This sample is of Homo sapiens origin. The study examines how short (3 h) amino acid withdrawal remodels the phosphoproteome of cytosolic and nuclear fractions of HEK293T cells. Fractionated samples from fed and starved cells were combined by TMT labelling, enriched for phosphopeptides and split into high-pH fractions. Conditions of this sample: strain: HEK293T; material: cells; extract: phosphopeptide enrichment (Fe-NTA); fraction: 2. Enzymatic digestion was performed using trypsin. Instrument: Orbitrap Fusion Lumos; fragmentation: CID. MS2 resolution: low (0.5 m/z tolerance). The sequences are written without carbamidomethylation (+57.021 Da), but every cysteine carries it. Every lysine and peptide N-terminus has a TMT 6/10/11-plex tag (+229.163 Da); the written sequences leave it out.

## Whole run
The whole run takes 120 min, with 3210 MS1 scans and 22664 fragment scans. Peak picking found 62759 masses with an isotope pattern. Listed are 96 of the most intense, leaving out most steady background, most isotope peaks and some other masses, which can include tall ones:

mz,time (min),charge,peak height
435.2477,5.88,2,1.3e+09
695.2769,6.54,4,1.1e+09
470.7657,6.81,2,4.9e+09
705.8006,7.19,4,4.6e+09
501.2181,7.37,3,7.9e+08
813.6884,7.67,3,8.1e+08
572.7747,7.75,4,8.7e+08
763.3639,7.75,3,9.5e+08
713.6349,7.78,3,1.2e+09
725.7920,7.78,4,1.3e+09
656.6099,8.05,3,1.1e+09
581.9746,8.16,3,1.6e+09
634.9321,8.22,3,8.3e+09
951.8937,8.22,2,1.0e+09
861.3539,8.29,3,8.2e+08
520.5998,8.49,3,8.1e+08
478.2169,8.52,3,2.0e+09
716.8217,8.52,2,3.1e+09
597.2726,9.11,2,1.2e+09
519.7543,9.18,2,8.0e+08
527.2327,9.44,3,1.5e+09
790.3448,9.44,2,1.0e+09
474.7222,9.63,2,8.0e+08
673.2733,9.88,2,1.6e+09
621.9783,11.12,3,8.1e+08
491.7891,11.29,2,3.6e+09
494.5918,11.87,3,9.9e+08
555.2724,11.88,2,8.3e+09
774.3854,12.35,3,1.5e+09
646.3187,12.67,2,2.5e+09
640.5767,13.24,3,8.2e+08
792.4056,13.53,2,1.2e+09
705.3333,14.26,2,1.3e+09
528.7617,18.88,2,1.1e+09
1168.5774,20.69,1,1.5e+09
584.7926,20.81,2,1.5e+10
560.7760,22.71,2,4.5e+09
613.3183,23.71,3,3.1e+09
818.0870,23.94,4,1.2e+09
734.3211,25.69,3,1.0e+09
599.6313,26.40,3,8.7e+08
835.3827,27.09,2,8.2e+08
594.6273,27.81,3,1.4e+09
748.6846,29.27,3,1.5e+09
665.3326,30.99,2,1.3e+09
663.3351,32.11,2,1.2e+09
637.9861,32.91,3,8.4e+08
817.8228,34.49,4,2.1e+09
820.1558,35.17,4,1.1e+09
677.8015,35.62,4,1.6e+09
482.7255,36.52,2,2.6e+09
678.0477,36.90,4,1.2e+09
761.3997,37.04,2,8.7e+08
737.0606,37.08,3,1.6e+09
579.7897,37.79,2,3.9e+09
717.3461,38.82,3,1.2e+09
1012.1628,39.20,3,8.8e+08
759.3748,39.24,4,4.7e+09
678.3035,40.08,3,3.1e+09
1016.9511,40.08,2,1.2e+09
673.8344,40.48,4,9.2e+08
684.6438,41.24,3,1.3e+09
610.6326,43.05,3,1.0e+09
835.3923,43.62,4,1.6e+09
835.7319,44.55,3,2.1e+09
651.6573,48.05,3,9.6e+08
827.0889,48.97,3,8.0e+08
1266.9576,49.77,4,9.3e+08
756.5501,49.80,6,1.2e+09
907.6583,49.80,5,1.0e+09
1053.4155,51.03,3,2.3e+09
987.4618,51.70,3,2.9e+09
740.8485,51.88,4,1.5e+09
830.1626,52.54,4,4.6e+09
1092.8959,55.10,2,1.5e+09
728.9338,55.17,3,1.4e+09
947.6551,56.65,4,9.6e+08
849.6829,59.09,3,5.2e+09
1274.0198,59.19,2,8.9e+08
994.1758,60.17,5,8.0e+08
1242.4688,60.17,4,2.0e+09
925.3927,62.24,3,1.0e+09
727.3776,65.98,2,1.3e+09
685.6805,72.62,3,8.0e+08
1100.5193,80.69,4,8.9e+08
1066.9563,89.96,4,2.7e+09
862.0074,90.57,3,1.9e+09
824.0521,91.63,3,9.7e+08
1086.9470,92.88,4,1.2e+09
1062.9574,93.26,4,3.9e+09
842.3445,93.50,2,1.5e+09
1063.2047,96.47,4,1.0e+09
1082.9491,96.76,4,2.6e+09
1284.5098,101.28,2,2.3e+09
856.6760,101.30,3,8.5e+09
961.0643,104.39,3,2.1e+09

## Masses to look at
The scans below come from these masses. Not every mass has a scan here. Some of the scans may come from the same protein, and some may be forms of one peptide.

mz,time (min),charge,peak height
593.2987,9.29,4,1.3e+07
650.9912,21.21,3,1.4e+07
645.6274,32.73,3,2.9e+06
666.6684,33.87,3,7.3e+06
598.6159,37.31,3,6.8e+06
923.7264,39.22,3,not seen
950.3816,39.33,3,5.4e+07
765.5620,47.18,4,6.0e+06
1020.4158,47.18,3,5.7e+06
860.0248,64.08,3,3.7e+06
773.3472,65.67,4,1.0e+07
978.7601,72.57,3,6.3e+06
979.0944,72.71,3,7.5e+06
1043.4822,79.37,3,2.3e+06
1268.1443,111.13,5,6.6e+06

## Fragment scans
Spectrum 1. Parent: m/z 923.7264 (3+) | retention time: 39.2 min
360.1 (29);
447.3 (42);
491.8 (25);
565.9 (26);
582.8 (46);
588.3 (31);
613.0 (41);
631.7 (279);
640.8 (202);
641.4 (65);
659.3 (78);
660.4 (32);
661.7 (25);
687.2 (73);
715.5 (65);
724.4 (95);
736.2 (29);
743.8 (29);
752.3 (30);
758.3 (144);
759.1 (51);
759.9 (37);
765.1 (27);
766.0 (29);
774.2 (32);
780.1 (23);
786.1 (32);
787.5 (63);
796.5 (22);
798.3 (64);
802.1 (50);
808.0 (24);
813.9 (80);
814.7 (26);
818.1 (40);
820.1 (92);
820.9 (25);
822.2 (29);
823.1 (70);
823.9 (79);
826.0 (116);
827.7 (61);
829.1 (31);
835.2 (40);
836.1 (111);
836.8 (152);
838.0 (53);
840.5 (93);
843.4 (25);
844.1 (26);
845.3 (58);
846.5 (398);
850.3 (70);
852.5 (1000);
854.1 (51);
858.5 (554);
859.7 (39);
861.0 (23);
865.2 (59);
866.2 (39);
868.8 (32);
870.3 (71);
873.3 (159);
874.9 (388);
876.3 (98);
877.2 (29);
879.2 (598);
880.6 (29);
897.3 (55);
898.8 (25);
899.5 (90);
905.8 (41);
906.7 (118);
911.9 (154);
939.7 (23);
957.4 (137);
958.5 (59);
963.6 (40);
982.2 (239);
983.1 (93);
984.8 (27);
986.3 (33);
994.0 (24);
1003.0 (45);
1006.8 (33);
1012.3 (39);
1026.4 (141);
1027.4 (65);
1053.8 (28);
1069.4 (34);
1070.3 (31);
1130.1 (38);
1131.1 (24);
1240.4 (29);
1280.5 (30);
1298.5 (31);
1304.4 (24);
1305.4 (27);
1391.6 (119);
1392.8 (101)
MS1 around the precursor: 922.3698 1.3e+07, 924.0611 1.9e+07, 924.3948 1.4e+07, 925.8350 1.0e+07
Candidates, best first: {"ALSSAVQAS[Phospho]PTS[Phospho]PGGSPSS[Phospho]PSSGQR": 0.85, "ALSSAVQASPT[Phospho]S[Phospho]PGGSPSS[Phospho]PSSGQR": 0.05}
The doubt is over which residue is modified.
Source protein: Histone-lysine N-methyltransferase 2A (KMT2A, Q03164)
Peak labels (first sequence):
631.7	y13-H2O^2
982.2	y9
640.8	y13^2
758.3	b6
1026.4	b9-H3PO4
957.4	b8
1391.6	b12-H3PO4
906.7	y17^2
1392.8	b12-H3PO4 M+1
724.4	y14^2
983.1	y9 M+1
659.3	b5
1027.4	b9-H3PO4 M+1
798.3	y7
958.5	b8 M+1
759.1	b6 M+1
660.4	b5 M+1
588.3	b4
1280.5	y13
360.1	y3

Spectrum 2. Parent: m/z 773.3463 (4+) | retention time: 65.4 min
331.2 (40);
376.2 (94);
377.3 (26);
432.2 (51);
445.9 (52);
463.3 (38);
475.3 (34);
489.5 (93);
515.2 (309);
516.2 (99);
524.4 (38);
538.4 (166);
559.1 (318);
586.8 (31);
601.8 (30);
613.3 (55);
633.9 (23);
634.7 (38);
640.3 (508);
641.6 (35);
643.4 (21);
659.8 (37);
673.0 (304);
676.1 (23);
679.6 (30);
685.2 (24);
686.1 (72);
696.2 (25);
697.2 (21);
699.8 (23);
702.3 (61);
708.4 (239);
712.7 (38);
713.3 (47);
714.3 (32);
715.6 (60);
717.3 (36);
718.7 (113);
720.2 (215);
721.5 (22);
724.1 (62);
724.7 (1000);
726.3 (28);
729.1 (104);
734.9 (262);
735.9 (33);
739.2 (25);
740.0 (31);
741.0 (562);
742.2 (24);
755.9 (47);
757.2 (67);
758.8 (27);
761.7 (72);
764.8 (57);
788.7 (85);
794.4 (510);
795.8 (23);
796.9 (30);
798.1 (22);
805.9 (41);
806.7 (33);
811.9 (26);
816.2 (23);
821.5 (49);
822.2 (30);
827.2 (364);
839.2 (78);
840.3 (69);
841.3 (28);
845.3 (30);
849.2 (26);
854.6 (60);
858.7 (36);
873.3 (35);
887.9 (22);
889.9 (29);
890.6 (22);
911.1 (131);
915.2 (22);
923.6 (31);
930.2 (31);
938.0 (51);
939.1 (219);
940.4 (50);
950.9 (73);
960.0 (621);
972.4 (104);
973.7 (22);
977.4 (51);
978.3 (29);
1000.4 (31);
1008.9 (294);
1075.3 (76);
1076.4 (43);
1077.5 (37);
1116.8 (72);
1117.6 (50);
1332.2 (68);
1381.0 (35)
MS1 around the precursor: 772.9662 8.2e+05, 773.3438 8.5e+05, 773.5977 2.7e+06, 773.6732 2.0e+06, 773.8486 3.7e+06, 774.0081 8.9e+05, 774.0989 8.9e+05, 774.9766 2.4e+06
Candidates, best first: {"SDT[Phospho]PEVHPPLPISQS[Phospho]PENESNDRR": 0.60, "SDT[Phospho]PEVHPPLPIS[Phospho]QSPENESNDRR": 0.30}
The doubt is over which residue is modified.
Source protein: Histone-lysine N-methyltransferase 2A (KMT2A, Q03164)
Peak labels (first sequence):
960.0	y16^2
794.4	y20^3 or y21-H3PO4^3
640.3	y16^3 or y17-H3PO4^3
559.1	y9^2
515.2	b3-H3PO4
673.0	y17^3
1008.9	y17^2
939.1	b15-H3PO4^2
911.1	y16-H3PO4^2
718.7	y18^3 or y19-H3PO4^3
516.2	b3-H3PO4 M+1
489.5	b7-H3PO4^2
839.2	b5
613.3	b3
432.2	b2
331.2	y2

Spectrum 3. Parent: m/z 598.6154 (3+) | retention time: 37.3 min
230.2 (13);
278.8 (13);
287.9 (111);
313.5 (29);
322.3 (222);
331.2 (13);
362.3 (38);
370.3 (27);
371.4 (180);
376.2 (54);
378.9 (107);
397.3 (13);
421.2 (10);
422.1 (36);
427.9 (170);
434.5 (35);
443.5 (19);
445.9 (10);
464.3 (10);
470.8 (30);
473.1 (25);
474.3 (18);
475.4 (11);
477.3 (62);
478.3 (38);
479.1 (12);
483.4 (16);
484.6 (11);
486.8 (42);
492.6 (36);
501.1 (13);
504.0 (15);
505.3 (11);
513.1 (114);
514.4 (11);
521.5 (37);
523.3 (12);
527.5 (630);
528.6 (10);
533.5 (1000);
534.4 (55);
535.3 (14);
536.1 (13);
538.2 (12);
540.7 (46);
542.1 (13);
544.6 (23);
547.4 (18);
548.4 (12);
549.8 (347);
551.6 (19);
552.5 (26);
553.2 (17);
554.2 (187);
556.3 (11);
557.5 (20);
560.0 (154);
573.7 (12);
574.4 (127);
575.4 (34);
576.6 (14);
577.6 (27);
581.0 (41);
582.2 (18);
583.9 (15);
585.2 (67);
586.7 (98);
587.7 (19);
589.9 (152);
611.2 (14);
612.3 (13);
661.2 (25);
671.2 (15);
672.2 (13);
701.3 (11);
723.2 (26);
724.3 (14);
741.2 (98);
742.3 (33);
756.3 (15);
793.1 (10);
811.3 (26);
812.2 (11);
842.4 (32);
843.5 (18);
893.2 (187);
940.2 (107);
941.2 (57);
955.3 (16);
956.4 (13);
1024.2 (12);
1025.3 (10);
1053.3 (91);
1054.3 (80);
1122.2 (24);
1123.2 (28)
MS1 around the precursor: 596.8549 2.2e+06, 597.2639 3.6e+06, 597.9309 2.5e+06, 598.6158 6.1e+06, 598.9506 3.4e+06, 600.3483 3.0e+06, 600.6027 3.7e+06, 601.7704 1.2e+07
Candidates, best first: {"T[Phospho]PSSEEIS[Phospho]PTK": 0.55, "TPS[Phospho]SEEIS[Phospho]PTK": 0.30, "TPSS[Phospho]EEIS[Phospho]PTK": 0.10}
The doubt is over which residue is modified.
Source protein: RalA-binding protein 1 (RALBP1, Q15311)
Peak labels (first sequence):
527.5	b7^2
322.3	y4-H3PO4^2
371.4	y4^2
427.9	y5^2
574.4	y3
287.9	y3^2
940.2	b6
378.9	y5-H3PO4^2
741.2	y4
1053.3	b7
477.3	y2
941.2	b6 M+1
376.2	y1
575.4	y3 M+1
742.3	y4 M+1
842.4	b6-H3PO4
470.8	b6^2
811.3	b5
843.5	b6-H3PO4 M+1
812.2	b5 M+1

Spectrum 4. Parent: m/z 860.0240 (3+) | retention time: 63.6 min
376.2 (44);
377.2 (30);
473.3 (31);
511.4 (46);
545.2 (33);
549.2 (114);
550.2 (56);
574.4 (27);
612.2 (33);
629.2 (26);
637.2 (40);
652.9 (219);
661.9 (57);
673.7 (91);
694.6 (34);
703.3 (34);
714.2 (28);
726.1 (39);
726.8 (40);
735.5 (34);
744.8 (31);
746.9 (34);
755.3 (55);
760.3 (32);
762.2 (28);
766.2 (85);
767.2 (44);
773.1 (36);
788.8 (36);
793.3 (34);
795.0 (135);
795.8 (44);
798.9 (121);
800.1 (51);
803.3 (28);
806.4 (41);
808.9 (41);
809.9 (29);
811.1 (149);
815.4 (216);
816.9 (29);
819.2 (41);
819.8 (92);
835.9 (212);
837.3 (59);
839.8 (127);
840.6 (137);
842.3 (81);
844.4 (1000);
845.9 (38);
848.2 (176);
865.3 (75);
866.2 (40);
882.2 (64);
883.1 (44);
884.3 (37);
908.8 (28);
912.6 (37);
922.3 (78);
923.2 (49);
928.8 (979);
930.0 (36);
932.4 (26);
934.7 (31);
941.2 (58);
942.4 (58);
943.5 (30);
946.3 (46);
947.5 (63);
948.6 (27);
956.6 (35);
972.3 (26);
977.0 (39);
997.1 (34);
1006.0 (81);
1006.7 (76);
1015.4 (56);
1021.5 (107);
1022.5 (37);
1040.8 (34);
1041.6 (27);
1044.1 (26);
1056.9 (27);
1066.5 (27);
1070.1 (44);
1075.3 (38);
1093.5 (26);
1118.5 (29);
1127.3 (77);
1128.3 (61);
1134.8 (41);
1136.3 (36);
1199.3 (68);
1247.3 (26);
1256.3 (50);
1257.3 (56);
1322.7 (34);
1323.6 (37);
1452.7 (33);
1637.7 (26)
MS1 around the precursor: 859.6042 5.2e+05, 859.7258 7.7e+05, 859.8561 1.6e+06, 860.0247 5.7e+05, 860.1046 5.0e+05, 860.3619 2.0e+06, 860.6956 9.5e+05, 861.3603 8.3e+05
Candidates, best first: {"DYEEVGVDSVEGEGEEEGEEY": 0.90}
Source protein: Tubulin alpha-1A chain (TUBA1A, Q71U36) (or a close relative)
Peak labels:
652.9	b10-H2O^2
1021.5	b7
819.8	b13^2 or y15-H2O^2
766.2	b4
922.3	b6
1127.3	y10
865.3	b5
1128.3	y10 M+1
941.2	y8
1256.3	y11
767.2	b4 M+1
637.2	b3
1022.5	b7 M+1
1322.7	b10
1637.7	b13

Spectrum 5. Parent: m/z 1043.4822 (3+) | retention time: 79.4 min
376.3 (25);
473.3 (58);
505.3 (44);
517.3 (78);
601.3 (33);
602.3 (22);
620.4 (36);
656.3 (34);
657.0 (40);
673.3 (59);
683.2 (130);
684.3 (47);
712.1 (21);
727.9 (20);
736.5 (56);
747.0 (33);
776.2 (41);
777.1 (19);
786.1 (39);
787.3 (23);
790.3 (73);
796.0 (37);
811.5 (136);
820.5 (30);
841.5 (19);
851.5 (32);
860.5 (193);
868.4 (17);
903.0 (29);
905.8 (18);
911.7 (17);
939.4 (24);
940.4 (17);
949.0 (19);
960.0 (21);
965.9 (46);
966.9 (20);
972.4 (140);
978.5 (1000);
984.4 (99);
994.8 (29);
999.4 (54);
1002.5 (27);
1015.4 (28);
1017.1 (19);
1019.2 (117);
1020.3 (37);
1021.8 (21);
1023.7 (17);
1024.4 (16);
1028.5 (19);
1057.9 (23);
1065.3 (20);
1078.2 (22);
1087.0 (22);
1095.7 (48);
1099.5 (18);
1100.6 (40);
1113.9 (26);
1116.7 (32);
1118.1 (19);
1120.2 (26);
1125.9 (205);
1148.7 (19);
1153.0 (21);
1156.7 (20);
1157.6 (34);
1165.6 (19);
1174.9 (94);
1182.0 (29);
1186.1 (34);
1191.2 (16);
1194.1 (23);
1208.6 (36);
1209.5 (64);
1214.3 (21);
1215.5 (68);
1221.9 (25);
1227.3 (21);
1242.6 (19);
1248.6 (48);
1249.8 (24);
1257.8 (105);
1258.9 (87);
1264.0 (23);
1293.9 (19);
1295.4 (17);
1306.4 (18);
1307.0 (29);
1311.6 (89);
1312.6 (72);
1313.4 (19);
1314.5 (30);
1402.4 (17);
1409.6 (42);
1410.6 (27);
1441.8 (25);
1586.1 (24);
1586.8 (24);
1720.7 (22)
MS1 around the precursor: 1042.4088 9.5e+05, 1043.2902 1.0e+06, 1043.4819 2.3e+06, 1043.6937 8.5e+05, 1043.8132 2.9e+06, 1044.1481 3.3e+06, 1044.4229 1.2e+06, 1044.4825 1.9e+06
Candidates, best first: {"TGEPS[Phospho]PPHDILHEPPDVVS[Phospho]DDEK": 0.98}
Source protein: RalA-binding protein 1 (RALBP1, Q15311)
Peak labels:
1125.9	y18-H3PO4^2 or y17^2
860.5	b13^2 or b6-H2O
811.5	b13-H3PO4^2
683.2	b5-H3PO4
1257.8	y20-H3PO4^2 or y19^2
984.4	y6-NH3
1174.9	y18^2
1311.6	y10-H3PO4
517.3	b3
1215.5	y8
684.3	b5-H3PO4 M+1
965.9	b16-H3PO4^2
505.3	y2
1409.6	y10
1100.6	y7
796.0	b12^2
620.4	y3
747.0	b12-H3PO4^2
1410.6	y10 M+1
1002.5	y7-H3PO4
376.3	y1
960.0	y15-H3PO4^2

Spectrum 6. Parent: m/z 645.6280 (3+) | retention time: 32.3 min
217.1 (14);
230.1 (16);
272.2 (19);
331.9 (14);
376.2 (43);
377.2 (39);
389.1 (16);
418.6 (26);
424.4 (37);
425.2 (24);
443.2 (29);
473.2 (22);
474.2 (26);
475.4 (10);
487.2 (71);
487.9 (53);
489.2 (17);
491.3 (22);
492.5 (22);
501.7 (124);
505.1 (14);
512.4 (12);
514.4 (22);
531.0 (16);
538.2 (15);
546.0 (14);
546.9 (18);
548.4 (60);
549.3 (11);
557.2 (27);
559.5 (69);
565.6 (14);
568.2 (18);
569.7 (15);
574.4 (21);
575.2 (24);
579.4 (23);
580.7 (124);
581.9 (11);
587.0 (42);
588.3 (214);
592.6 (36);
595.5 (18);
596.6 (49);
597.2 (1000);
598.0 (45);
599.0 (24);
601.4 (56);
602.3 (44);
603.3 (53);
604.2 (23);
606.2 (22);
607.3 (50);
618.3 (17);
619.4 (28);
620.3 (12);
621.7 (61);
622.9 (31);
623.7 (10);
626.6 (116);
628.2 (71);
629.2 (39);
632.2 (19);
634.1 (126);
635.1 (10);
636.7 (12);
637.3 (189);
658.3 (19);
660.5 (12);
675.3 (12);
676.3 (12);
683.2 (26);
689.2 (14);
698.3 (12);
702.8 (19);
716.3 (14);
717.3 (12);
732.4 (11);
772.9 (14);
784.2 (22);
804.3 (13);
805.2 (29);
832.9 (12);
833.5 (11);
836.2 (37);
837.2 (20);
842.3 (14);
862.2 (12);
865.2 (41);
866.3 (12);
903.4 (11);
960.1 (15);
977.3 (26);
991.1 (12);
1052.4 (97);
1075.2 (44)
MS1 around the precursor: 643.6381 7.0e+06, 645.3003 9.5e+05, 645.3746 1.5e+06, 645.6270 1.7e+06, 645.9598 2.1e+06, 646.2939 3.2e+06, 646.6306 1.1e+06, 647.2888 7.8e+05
Candidates, best first: {"S[Phospho]TTPGT[Phospho]PSTIETTPR": 0.30, "STT[Phospho]PGT[Phospho]PSTIETTPR": 0.25, "ST[Phospho]TPGT[Phospho]PSTIETTPR": 0.10, "STT[Phospho]PGTPS[Phospho]TIETTPR": 0.05, "none of these": 0.30}
The doubt is over which residue is modified.
Source protein: Protein CBFA2T1 (RUNX1T1, Q06455), if the peptide is right
Peak labels (first sequence):
501.7	y9^2
603.3	y5
474.2	y4
604.2	y5 M+1
475.4	y4 M+1

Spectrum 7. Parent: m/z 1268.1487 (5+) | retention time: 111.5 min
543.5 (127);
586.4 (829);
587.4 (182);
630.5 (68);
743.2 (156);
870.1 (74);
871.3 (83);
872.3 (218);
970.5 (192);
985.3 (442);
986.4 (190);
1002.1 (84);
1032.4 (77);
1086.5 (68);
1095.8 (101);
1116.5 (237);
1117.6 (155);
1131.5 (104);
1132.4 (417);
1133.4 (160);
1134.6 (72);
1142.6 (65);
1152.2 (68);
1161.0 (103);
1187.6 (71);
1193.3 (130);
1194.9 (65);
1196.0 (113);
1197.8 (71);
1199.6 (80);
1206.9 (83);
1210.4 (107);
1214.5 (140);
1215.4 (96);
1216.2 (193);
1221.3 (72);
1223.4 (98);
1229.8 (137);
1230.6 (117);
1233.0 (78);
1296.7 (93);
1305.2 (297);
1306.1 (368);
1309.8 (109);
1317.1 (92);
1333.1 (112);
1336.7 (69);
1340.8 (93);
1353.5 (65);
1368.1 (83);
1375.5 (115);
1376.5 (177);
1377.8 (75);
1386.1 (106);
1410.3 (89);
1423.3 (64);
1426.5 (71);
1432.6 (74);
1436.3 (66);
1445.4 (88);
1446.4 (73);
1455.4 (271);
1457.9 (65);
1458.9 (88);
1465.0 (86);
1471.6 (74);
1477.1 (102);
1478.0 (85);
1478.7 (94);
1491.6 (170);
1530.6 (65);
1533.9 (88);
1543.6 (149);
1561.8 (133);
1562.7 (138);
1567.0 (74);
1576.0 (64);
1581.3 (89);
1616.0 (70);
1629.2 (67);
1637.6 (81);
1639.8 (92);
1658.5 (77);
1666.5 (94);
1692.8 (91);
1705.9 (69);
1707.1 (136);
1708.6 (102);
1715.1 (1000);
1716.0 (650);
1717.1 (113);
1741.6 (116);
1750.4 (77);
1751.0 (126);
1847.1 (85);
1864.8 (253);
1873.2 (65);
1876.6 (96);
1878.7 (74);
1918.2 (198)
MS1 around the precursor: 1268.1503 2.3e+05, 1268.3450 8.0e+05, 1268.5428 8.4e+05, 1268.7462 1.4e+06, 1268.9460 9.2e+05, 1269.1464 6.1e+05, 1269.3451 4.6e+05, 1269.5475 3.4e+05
Candidates, best first: unassigned

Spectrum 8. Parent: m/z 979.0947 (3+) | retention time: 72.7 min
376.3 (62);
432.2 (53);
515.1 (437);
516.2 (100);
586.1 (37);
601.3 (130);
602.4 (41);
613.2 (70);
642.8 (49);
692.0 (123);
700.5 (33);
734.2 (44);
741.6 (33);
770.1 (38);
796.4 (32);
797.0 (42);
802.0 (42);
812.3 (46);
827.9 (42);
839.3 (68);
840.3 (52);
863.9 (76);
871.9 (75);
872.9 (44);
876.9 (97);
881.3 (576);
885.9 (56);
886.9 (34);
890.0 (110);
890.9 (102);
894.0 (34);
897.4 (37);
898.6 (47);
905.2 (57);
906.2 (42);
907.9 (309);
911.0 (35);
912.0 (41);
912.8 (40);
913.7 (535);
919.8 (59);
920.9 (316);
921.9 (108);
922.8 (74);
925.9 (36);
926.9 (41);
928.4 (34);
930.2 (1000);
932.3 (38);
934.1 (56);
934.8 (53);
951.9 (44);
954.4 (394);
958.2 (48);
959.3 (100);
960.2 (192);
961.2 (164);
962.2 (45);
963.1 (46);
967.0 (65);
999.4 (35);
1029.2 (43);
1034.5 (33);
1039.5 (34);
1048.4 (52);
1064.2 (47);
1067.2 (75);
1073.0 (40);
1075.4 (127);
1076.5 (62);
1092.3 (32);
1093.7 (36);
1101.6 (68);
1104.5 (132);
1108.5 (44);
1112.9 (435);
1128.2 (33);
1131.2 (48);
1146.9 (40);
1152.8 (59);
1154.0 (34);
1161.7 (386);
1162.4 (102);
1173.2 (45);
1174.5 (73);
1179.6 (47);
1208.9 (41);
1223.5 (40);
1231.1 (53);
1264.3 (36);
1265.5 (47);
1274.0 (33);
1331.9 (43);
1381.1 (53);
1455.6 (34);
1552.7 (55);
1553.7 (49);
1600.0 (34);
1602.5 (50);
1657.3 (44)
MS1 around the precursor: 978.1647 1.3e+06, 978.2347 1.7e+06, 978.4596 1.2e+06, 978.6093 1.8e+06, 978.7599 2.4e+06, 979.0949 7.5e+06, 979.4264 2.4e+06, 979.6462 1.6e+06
Candidates, best first: {"SDT[Phospho]PEVHPPLPISQS[Phospho]PENESNDR at M+1": 0.80, "S[Phospho]DTPEVHPPLPISQS[Phospho]PENESNDR at M+1": 0.10, "SDT[Phospho]PEVHPPLPIS[Phospho]QSPENESNDR at M+1": 0.05}
The doubt is over which residue is modified.
Source protein: Histone-lysine N-methyltransferase 2A (KMT2A, Q03164)
Peak labels (first sequence):
930.2	y16^2
515.1	b3-H3PO4 or y9-H3PO4^2
1112.9	y19^2
1161.7	y20^2
960.2	y8
1104.5	y19-NH3^2 or y19-H2O^2
1075.4	b7
613.2	b3
839.3	b5
1076.5	b7 M+1
1552.7	y13
1048.4	y18^2
642.8	b10-H3PO4^2
1553.7	y13 M+1
734.2	y6
797.0	b12^2
1455.6	y12

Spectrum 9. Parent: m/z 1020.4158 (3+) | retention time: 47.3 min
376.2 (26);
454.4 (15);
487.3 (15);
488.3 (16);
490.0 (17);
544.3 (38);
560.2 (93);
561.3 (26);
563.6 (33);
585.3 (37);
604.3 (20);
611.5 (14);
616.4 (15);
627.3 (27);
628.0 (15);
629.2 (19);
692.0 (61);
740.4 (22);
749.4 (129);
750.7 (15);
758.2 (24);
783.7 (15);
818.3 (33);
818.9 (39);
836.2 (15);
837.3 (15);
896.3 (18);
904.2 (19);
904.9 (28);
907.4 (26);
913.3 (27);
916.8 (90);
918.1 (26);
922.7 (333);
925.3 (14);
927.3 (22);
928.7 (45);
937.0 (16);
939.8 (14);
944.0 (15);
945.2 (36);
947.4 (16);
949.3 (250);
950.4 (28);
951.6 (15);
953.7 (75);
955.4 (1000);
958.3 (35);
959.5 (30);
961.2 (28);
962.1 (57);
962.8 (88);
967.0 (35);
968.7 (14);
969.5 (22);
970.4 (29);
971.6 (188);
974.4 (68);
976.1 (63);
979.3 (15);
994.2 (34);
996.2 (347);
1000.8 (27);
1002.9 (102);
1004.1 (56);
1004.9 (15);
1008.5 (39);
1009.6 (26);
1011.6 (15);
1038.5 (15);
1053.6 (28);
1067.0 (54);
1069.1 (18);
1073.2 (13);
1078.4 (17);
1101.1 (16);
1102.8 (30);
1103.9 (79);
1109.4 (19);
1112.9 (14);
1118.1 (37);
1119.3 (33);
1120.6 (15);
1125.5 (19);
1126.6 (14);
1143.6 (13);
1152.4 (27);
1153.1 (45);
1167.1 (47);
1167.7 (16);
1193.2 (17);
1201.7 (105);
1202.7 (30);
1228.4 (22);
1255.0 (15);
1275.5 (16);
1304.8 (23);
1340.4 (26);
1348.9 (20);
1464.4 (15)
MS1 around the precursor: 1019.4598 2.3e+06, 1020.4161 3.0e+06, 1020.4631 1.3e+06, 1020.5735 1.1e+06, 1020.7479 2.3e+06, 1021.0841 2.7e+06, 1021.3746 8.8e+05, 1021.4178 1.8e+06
Candidates, best first: {"RTEGYAAFQEDS[Phospho]S[Phospho]GDEAES[Phospho]PSK": 0.95}
Source protein: RalA-binding protein 1 (RALBP1, Q15311)
Peak labels:
749.4	b11^2
1201.7	b19-H3PO4^2
1002.9	b15^2
560.2	y3
916.8	b13^2
953.7	b15-H3PO4^2
692.0	b10^2
1067.0	b16^2
1167.1	b18^2
1118.1	b18-H3PO4^2
1053.6	b17-H3PO4^2
376.2	y1
561.3	y3 M+1
1228.4	y9
927.3	y6

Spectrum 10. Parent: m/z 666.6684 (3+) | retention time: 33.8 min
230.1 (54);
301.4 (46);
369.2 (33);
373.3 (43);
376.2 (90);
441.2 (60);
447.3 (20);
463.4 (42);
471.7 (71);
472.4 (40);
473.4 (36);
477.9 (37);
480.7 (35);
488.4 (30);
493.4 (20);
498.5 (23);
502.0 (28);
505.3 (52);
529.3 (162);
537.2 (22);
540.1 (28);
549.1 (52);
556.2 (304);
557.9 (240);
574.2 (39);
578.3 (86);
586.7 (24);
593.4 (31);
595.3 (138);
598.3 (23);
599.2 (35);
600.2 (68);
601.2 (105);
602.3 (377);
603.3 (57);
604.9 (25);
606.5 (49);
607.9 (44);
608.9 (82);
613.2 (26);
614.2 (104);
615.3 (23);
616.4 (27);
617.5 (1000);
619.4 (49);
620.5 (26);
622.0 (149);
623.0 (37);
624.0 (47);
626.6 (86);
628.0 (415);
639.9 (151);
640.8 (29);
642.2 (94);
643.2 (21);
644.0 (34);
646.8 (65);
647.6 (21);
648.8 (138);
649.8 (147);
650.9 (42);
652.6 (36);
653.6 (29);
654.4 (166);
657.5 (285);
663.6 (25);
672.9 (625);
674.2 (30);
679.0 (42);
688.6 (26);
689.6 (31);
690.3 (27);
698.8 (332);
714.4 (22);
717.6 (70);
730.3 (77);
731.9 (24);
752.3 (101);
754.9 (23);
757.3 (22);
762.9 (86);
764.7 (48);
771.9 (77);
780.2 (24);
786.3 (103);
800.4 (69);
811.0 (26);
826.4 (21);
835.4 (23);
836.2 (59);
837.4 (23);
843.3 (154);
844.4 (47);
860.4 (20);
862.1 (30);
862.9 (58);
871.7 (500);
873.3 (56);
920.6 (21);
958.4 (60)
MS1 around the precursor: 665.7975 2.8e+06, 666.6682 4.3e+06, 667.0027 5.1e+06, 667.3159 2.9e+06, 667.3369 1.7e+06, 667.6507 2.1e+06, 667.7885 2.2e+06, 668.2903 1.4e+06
Candidates, best first: {"AAS[Phospho]DTERDGLAPEK": 0.95, "AASDT[Phospho]ERDGLAPEK": 0.05}
The doubt is over which residue is modified.
Source protein: Arginine/serine-rich coiled-coil protein 2 (RSRC2, Q7L4I2)
Peak labels (first sequence):
672.9	y10^2
602.3	y3
698.8	b11^2
556.2	b4-H3PO4
557.9	y8^2 or b9-H3PO4^2
654.4	b10-H2O^2 or b4
529.3	b8-H3PO4^2
843.3	y6
649.8	b11-H3PO4^2
614.2	b10-H3PO4^2
786.3	y5 or b6-H3PO4
376.2	y1
762.9	b13-H3PO4^2
578.3	b8^2
958.4	y7
441.2	b3-H3PO4
603.3	y3 M+1
505.3	y2
844.4	y6 M+1

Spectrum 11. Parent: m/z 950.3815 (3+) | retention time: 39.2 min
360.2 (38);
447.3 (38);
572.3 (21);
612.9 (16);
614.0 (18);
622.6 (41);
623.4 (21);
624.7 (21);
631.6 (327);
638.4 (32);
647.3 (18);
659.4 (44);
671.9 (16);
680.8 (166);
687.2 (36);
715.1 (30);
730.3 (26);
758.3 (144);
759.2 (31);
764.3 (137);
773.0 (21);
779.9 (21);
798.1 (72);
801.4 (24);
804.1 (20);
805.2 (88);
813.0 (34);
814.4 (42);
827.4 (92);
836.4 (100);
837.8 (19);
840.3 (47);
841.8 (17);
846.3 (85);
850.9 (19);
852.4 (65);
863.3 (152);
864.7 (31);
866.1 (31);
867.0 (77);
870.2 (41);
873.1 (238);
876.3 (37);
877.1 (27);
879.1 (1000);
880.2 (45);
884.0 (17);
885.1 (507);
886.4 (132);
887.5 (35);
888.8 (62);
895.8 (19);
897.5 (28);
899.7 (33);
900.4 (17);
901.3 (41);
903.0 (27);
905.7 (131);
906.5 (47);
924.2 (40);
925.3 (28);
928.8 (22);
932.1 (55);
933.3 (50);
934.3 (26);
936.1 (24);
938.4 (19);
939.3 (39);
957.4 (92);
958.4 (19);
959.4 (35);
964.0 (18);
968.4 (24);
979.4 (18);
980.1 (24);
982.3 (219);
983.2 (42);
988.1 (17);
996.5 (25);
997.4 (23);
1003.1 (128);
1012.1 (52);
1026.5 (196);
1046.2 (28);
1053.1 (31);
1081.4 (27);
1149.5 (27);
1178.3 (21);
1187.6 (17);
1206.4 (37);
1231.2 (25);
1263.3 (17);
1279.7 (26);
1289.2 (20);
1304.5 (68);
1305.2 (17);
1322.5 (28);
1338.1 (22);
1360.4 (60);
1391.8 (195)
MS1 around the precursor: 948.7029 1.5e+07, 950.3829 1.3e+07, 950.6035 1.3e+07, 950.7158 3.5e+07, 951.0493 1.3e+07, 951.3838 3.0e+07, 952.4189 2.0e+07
Relative to scan 1, this peptide measures about 79.97 Da heavier. The peaks in common include scan 1's b5, b6, b8, y3 and y7. Shifted by that mass, divided by the ion's charge: scan 1's y13 to 1360.4, y13^2 to 680.8, y14^2 to 764.3.
Candidates, best first: {"ALSSAVQAS[Phospho]PTS[Phospho]PGGS[Phospho]PSS[Phospho]PSSGQR": 0.70, "ALSSAVQAS[Phospho]PTS[Phospho]PGGS[Phospho]PS[Phospho]SPSSGQR": 0.15, "ALSSAVQAS[Phospho]PTS[Phospho]PGGS[Phospho]PSSPS[Phospho]SGQR": 0.05}
The doubt is over which residue is modified.
Source protein: Histone-lysine N-methyltransferase 2A (KMT2A, Q03164)
Peak labels (first sequence):
885.1	y8
982.3	y9 or y18^2
1026.5	b18^2 or b9-H3PO4
680.8	y13^2
863.3	y16^2
758.3	b6
764.3	y14^2
886.4	b7
957.4	b8
798.1	y7
1360.4	y13
659.4	b5
447.3	y4
360.2	y3
1206.4	y11
887.5	b7 M+1
759.2	b6 M+1
1322.5	b11
1046.2	y19^2
958.4	b8 M+1
1263.3	y12

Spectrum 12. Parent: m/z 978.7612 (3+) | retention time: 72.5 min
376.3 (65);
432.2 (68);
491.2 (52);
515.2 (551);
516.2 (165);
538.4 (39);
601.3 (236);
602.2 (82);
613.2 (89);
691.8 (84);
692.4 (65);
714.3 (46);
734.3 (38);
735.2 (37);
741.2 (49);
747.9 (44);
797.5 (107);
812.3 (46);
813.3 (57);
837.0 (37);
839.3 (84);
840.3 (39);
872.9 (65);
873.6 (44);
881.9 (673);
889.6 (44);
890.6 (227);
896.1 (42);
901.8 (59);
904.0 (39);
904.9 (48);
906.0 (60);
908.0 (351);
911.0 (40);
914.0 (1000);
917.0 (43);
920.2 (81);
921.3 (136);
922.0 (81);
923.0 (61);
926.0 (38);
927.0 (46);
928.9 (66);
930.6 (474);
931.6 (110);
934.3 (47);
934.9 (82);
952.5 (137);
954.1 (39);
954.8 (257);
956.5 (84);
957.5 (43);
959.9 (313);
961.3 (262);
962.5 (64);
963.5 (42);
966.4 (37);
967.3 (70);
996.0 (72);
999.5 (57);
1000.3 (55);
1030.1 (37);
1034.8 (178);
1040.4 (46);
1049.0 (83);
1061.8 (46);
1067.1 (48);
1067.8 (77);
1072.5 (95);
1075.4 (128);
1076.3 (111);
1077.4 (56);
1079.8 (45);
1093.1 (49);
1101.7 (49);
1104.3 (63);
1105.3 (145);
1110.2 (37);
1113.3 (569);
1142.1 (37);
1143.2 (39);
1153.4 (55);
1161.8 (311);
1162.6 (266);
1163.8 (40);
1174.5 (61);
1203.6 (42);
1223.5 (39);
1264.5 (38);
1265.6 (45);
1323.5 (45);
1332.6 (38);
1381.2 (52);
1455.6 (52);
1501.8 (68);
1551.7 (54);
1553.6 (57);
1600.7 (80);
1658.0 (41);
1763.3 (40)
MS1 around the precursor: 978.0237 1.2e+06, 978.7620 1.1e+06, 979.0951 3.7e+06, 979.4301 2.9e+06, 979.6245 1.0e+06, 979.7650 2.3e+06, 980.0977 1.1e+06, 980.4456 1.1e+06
Candidates, best first: {"SDT[Phospho]PEVHPPLPISQS[Phospho]PENESNDR": 0.80, "SDT[Phospho]PEVHPPLPISQSPENES[Phospho]NDR": 0.10, "S[Phospho]DTPEVHPPLPISQS[Phospho]PENESNDR": 0.05}
The doubt is over which residue is modified.
Source protein: Histone-lysine N-methyltransferase 2A (KMT2A, Q03164)
Peak labels (first sequence):
881.9	y15^2
1113.3	y19^2
515.2	b3-H3PO4 or y9-H3PO4^2
930.6	y16^2
1161.8	y20^2
1075.4	b7
1076.3	b7 M+1
613.2	b3
691.8	b10^2 or b11-H3PO4^2
839.3	b5
1049.0	y18^2
432.2	b2
491.2	y4
1455.6	y12
741.2	b5-H3PO4
747.9	b12-H3PO4^2
734.3	y6

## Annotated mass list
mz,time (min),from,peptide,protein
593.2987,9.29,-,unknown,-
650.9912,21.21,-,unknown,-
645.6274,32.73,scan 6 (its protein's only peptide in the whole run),S[Phospho]TTPGT[Phospho]PSTIETTPR (only a guess),"RUNX1T1, if the peptide is right (rests on one peptide)"
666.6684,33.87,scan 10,AAS[Phospho]DTERDGLAPEK (site uncertain),RSRC2
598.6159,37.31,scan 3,T[Phospho]PSSEEIS[Phospho]PTK (site uncertain),RALBP1
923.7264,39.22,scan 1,ALSSAVQAS[Phospho]PTS[Phospho]PGGSPSS[Phospho]PSSGQR (site uncertain),KMT2A
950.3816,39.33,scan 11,ALSSAVQAS[Phospho]PTS[Phospho]PGGS[Phospho]PSS[Phospho]PSSGQR (site uncertain),KMT2A
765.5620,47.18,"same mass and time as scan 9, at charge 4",RTEGYAAFQEDS[Phospho]S[Phospho]GDEAES[Phospho]PSK,RALBP1
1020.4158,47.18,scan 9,RTEGYAAFQEDS[Phospho]S[Phospho]GDEAES[Phospho]PSK,RALBP1
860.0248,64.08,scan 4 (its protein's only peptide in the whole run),DYEEVGVDSVEGEGEEEGEEY,TUBA1A (or a close relative) (rests on one peptide)
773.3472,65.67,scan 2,SDT[Phospho]PEVHPPLPISQS[Phospho]PENESNDRR (site uncertain),KMT2A
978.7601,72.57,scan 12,SDT[Phospho]PEVHPPLPISQS[Phospho]PENESNDR (site uncertain),KMT2A
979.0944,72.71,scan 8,SDT[Phospho]PEVHPPLPISQS[Phospho]PENESNDR at M+1 (site uncertain),KMT2A
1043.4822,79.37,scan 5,TGEPS[Phospho]PPHDILHEPPDVVS[Phospho]DDEK,RALBP1
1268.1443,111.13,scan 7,unknown,-

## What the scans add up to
- Scans 1, 2, 8, 11 and 12: 3 peptides of Histone-lysine N-methyltransferase 2A (KMT2A, Q03164). These scans cover residues 504-527 and 3500-3524 of its 3969 residues.
- Scans 3, 5 and 9: 3 peptides of RalA-binding protein 1 (RALBP1, Q15311). These scans cover residues 27-37, 44-66 and 81-102 of its 655 residues.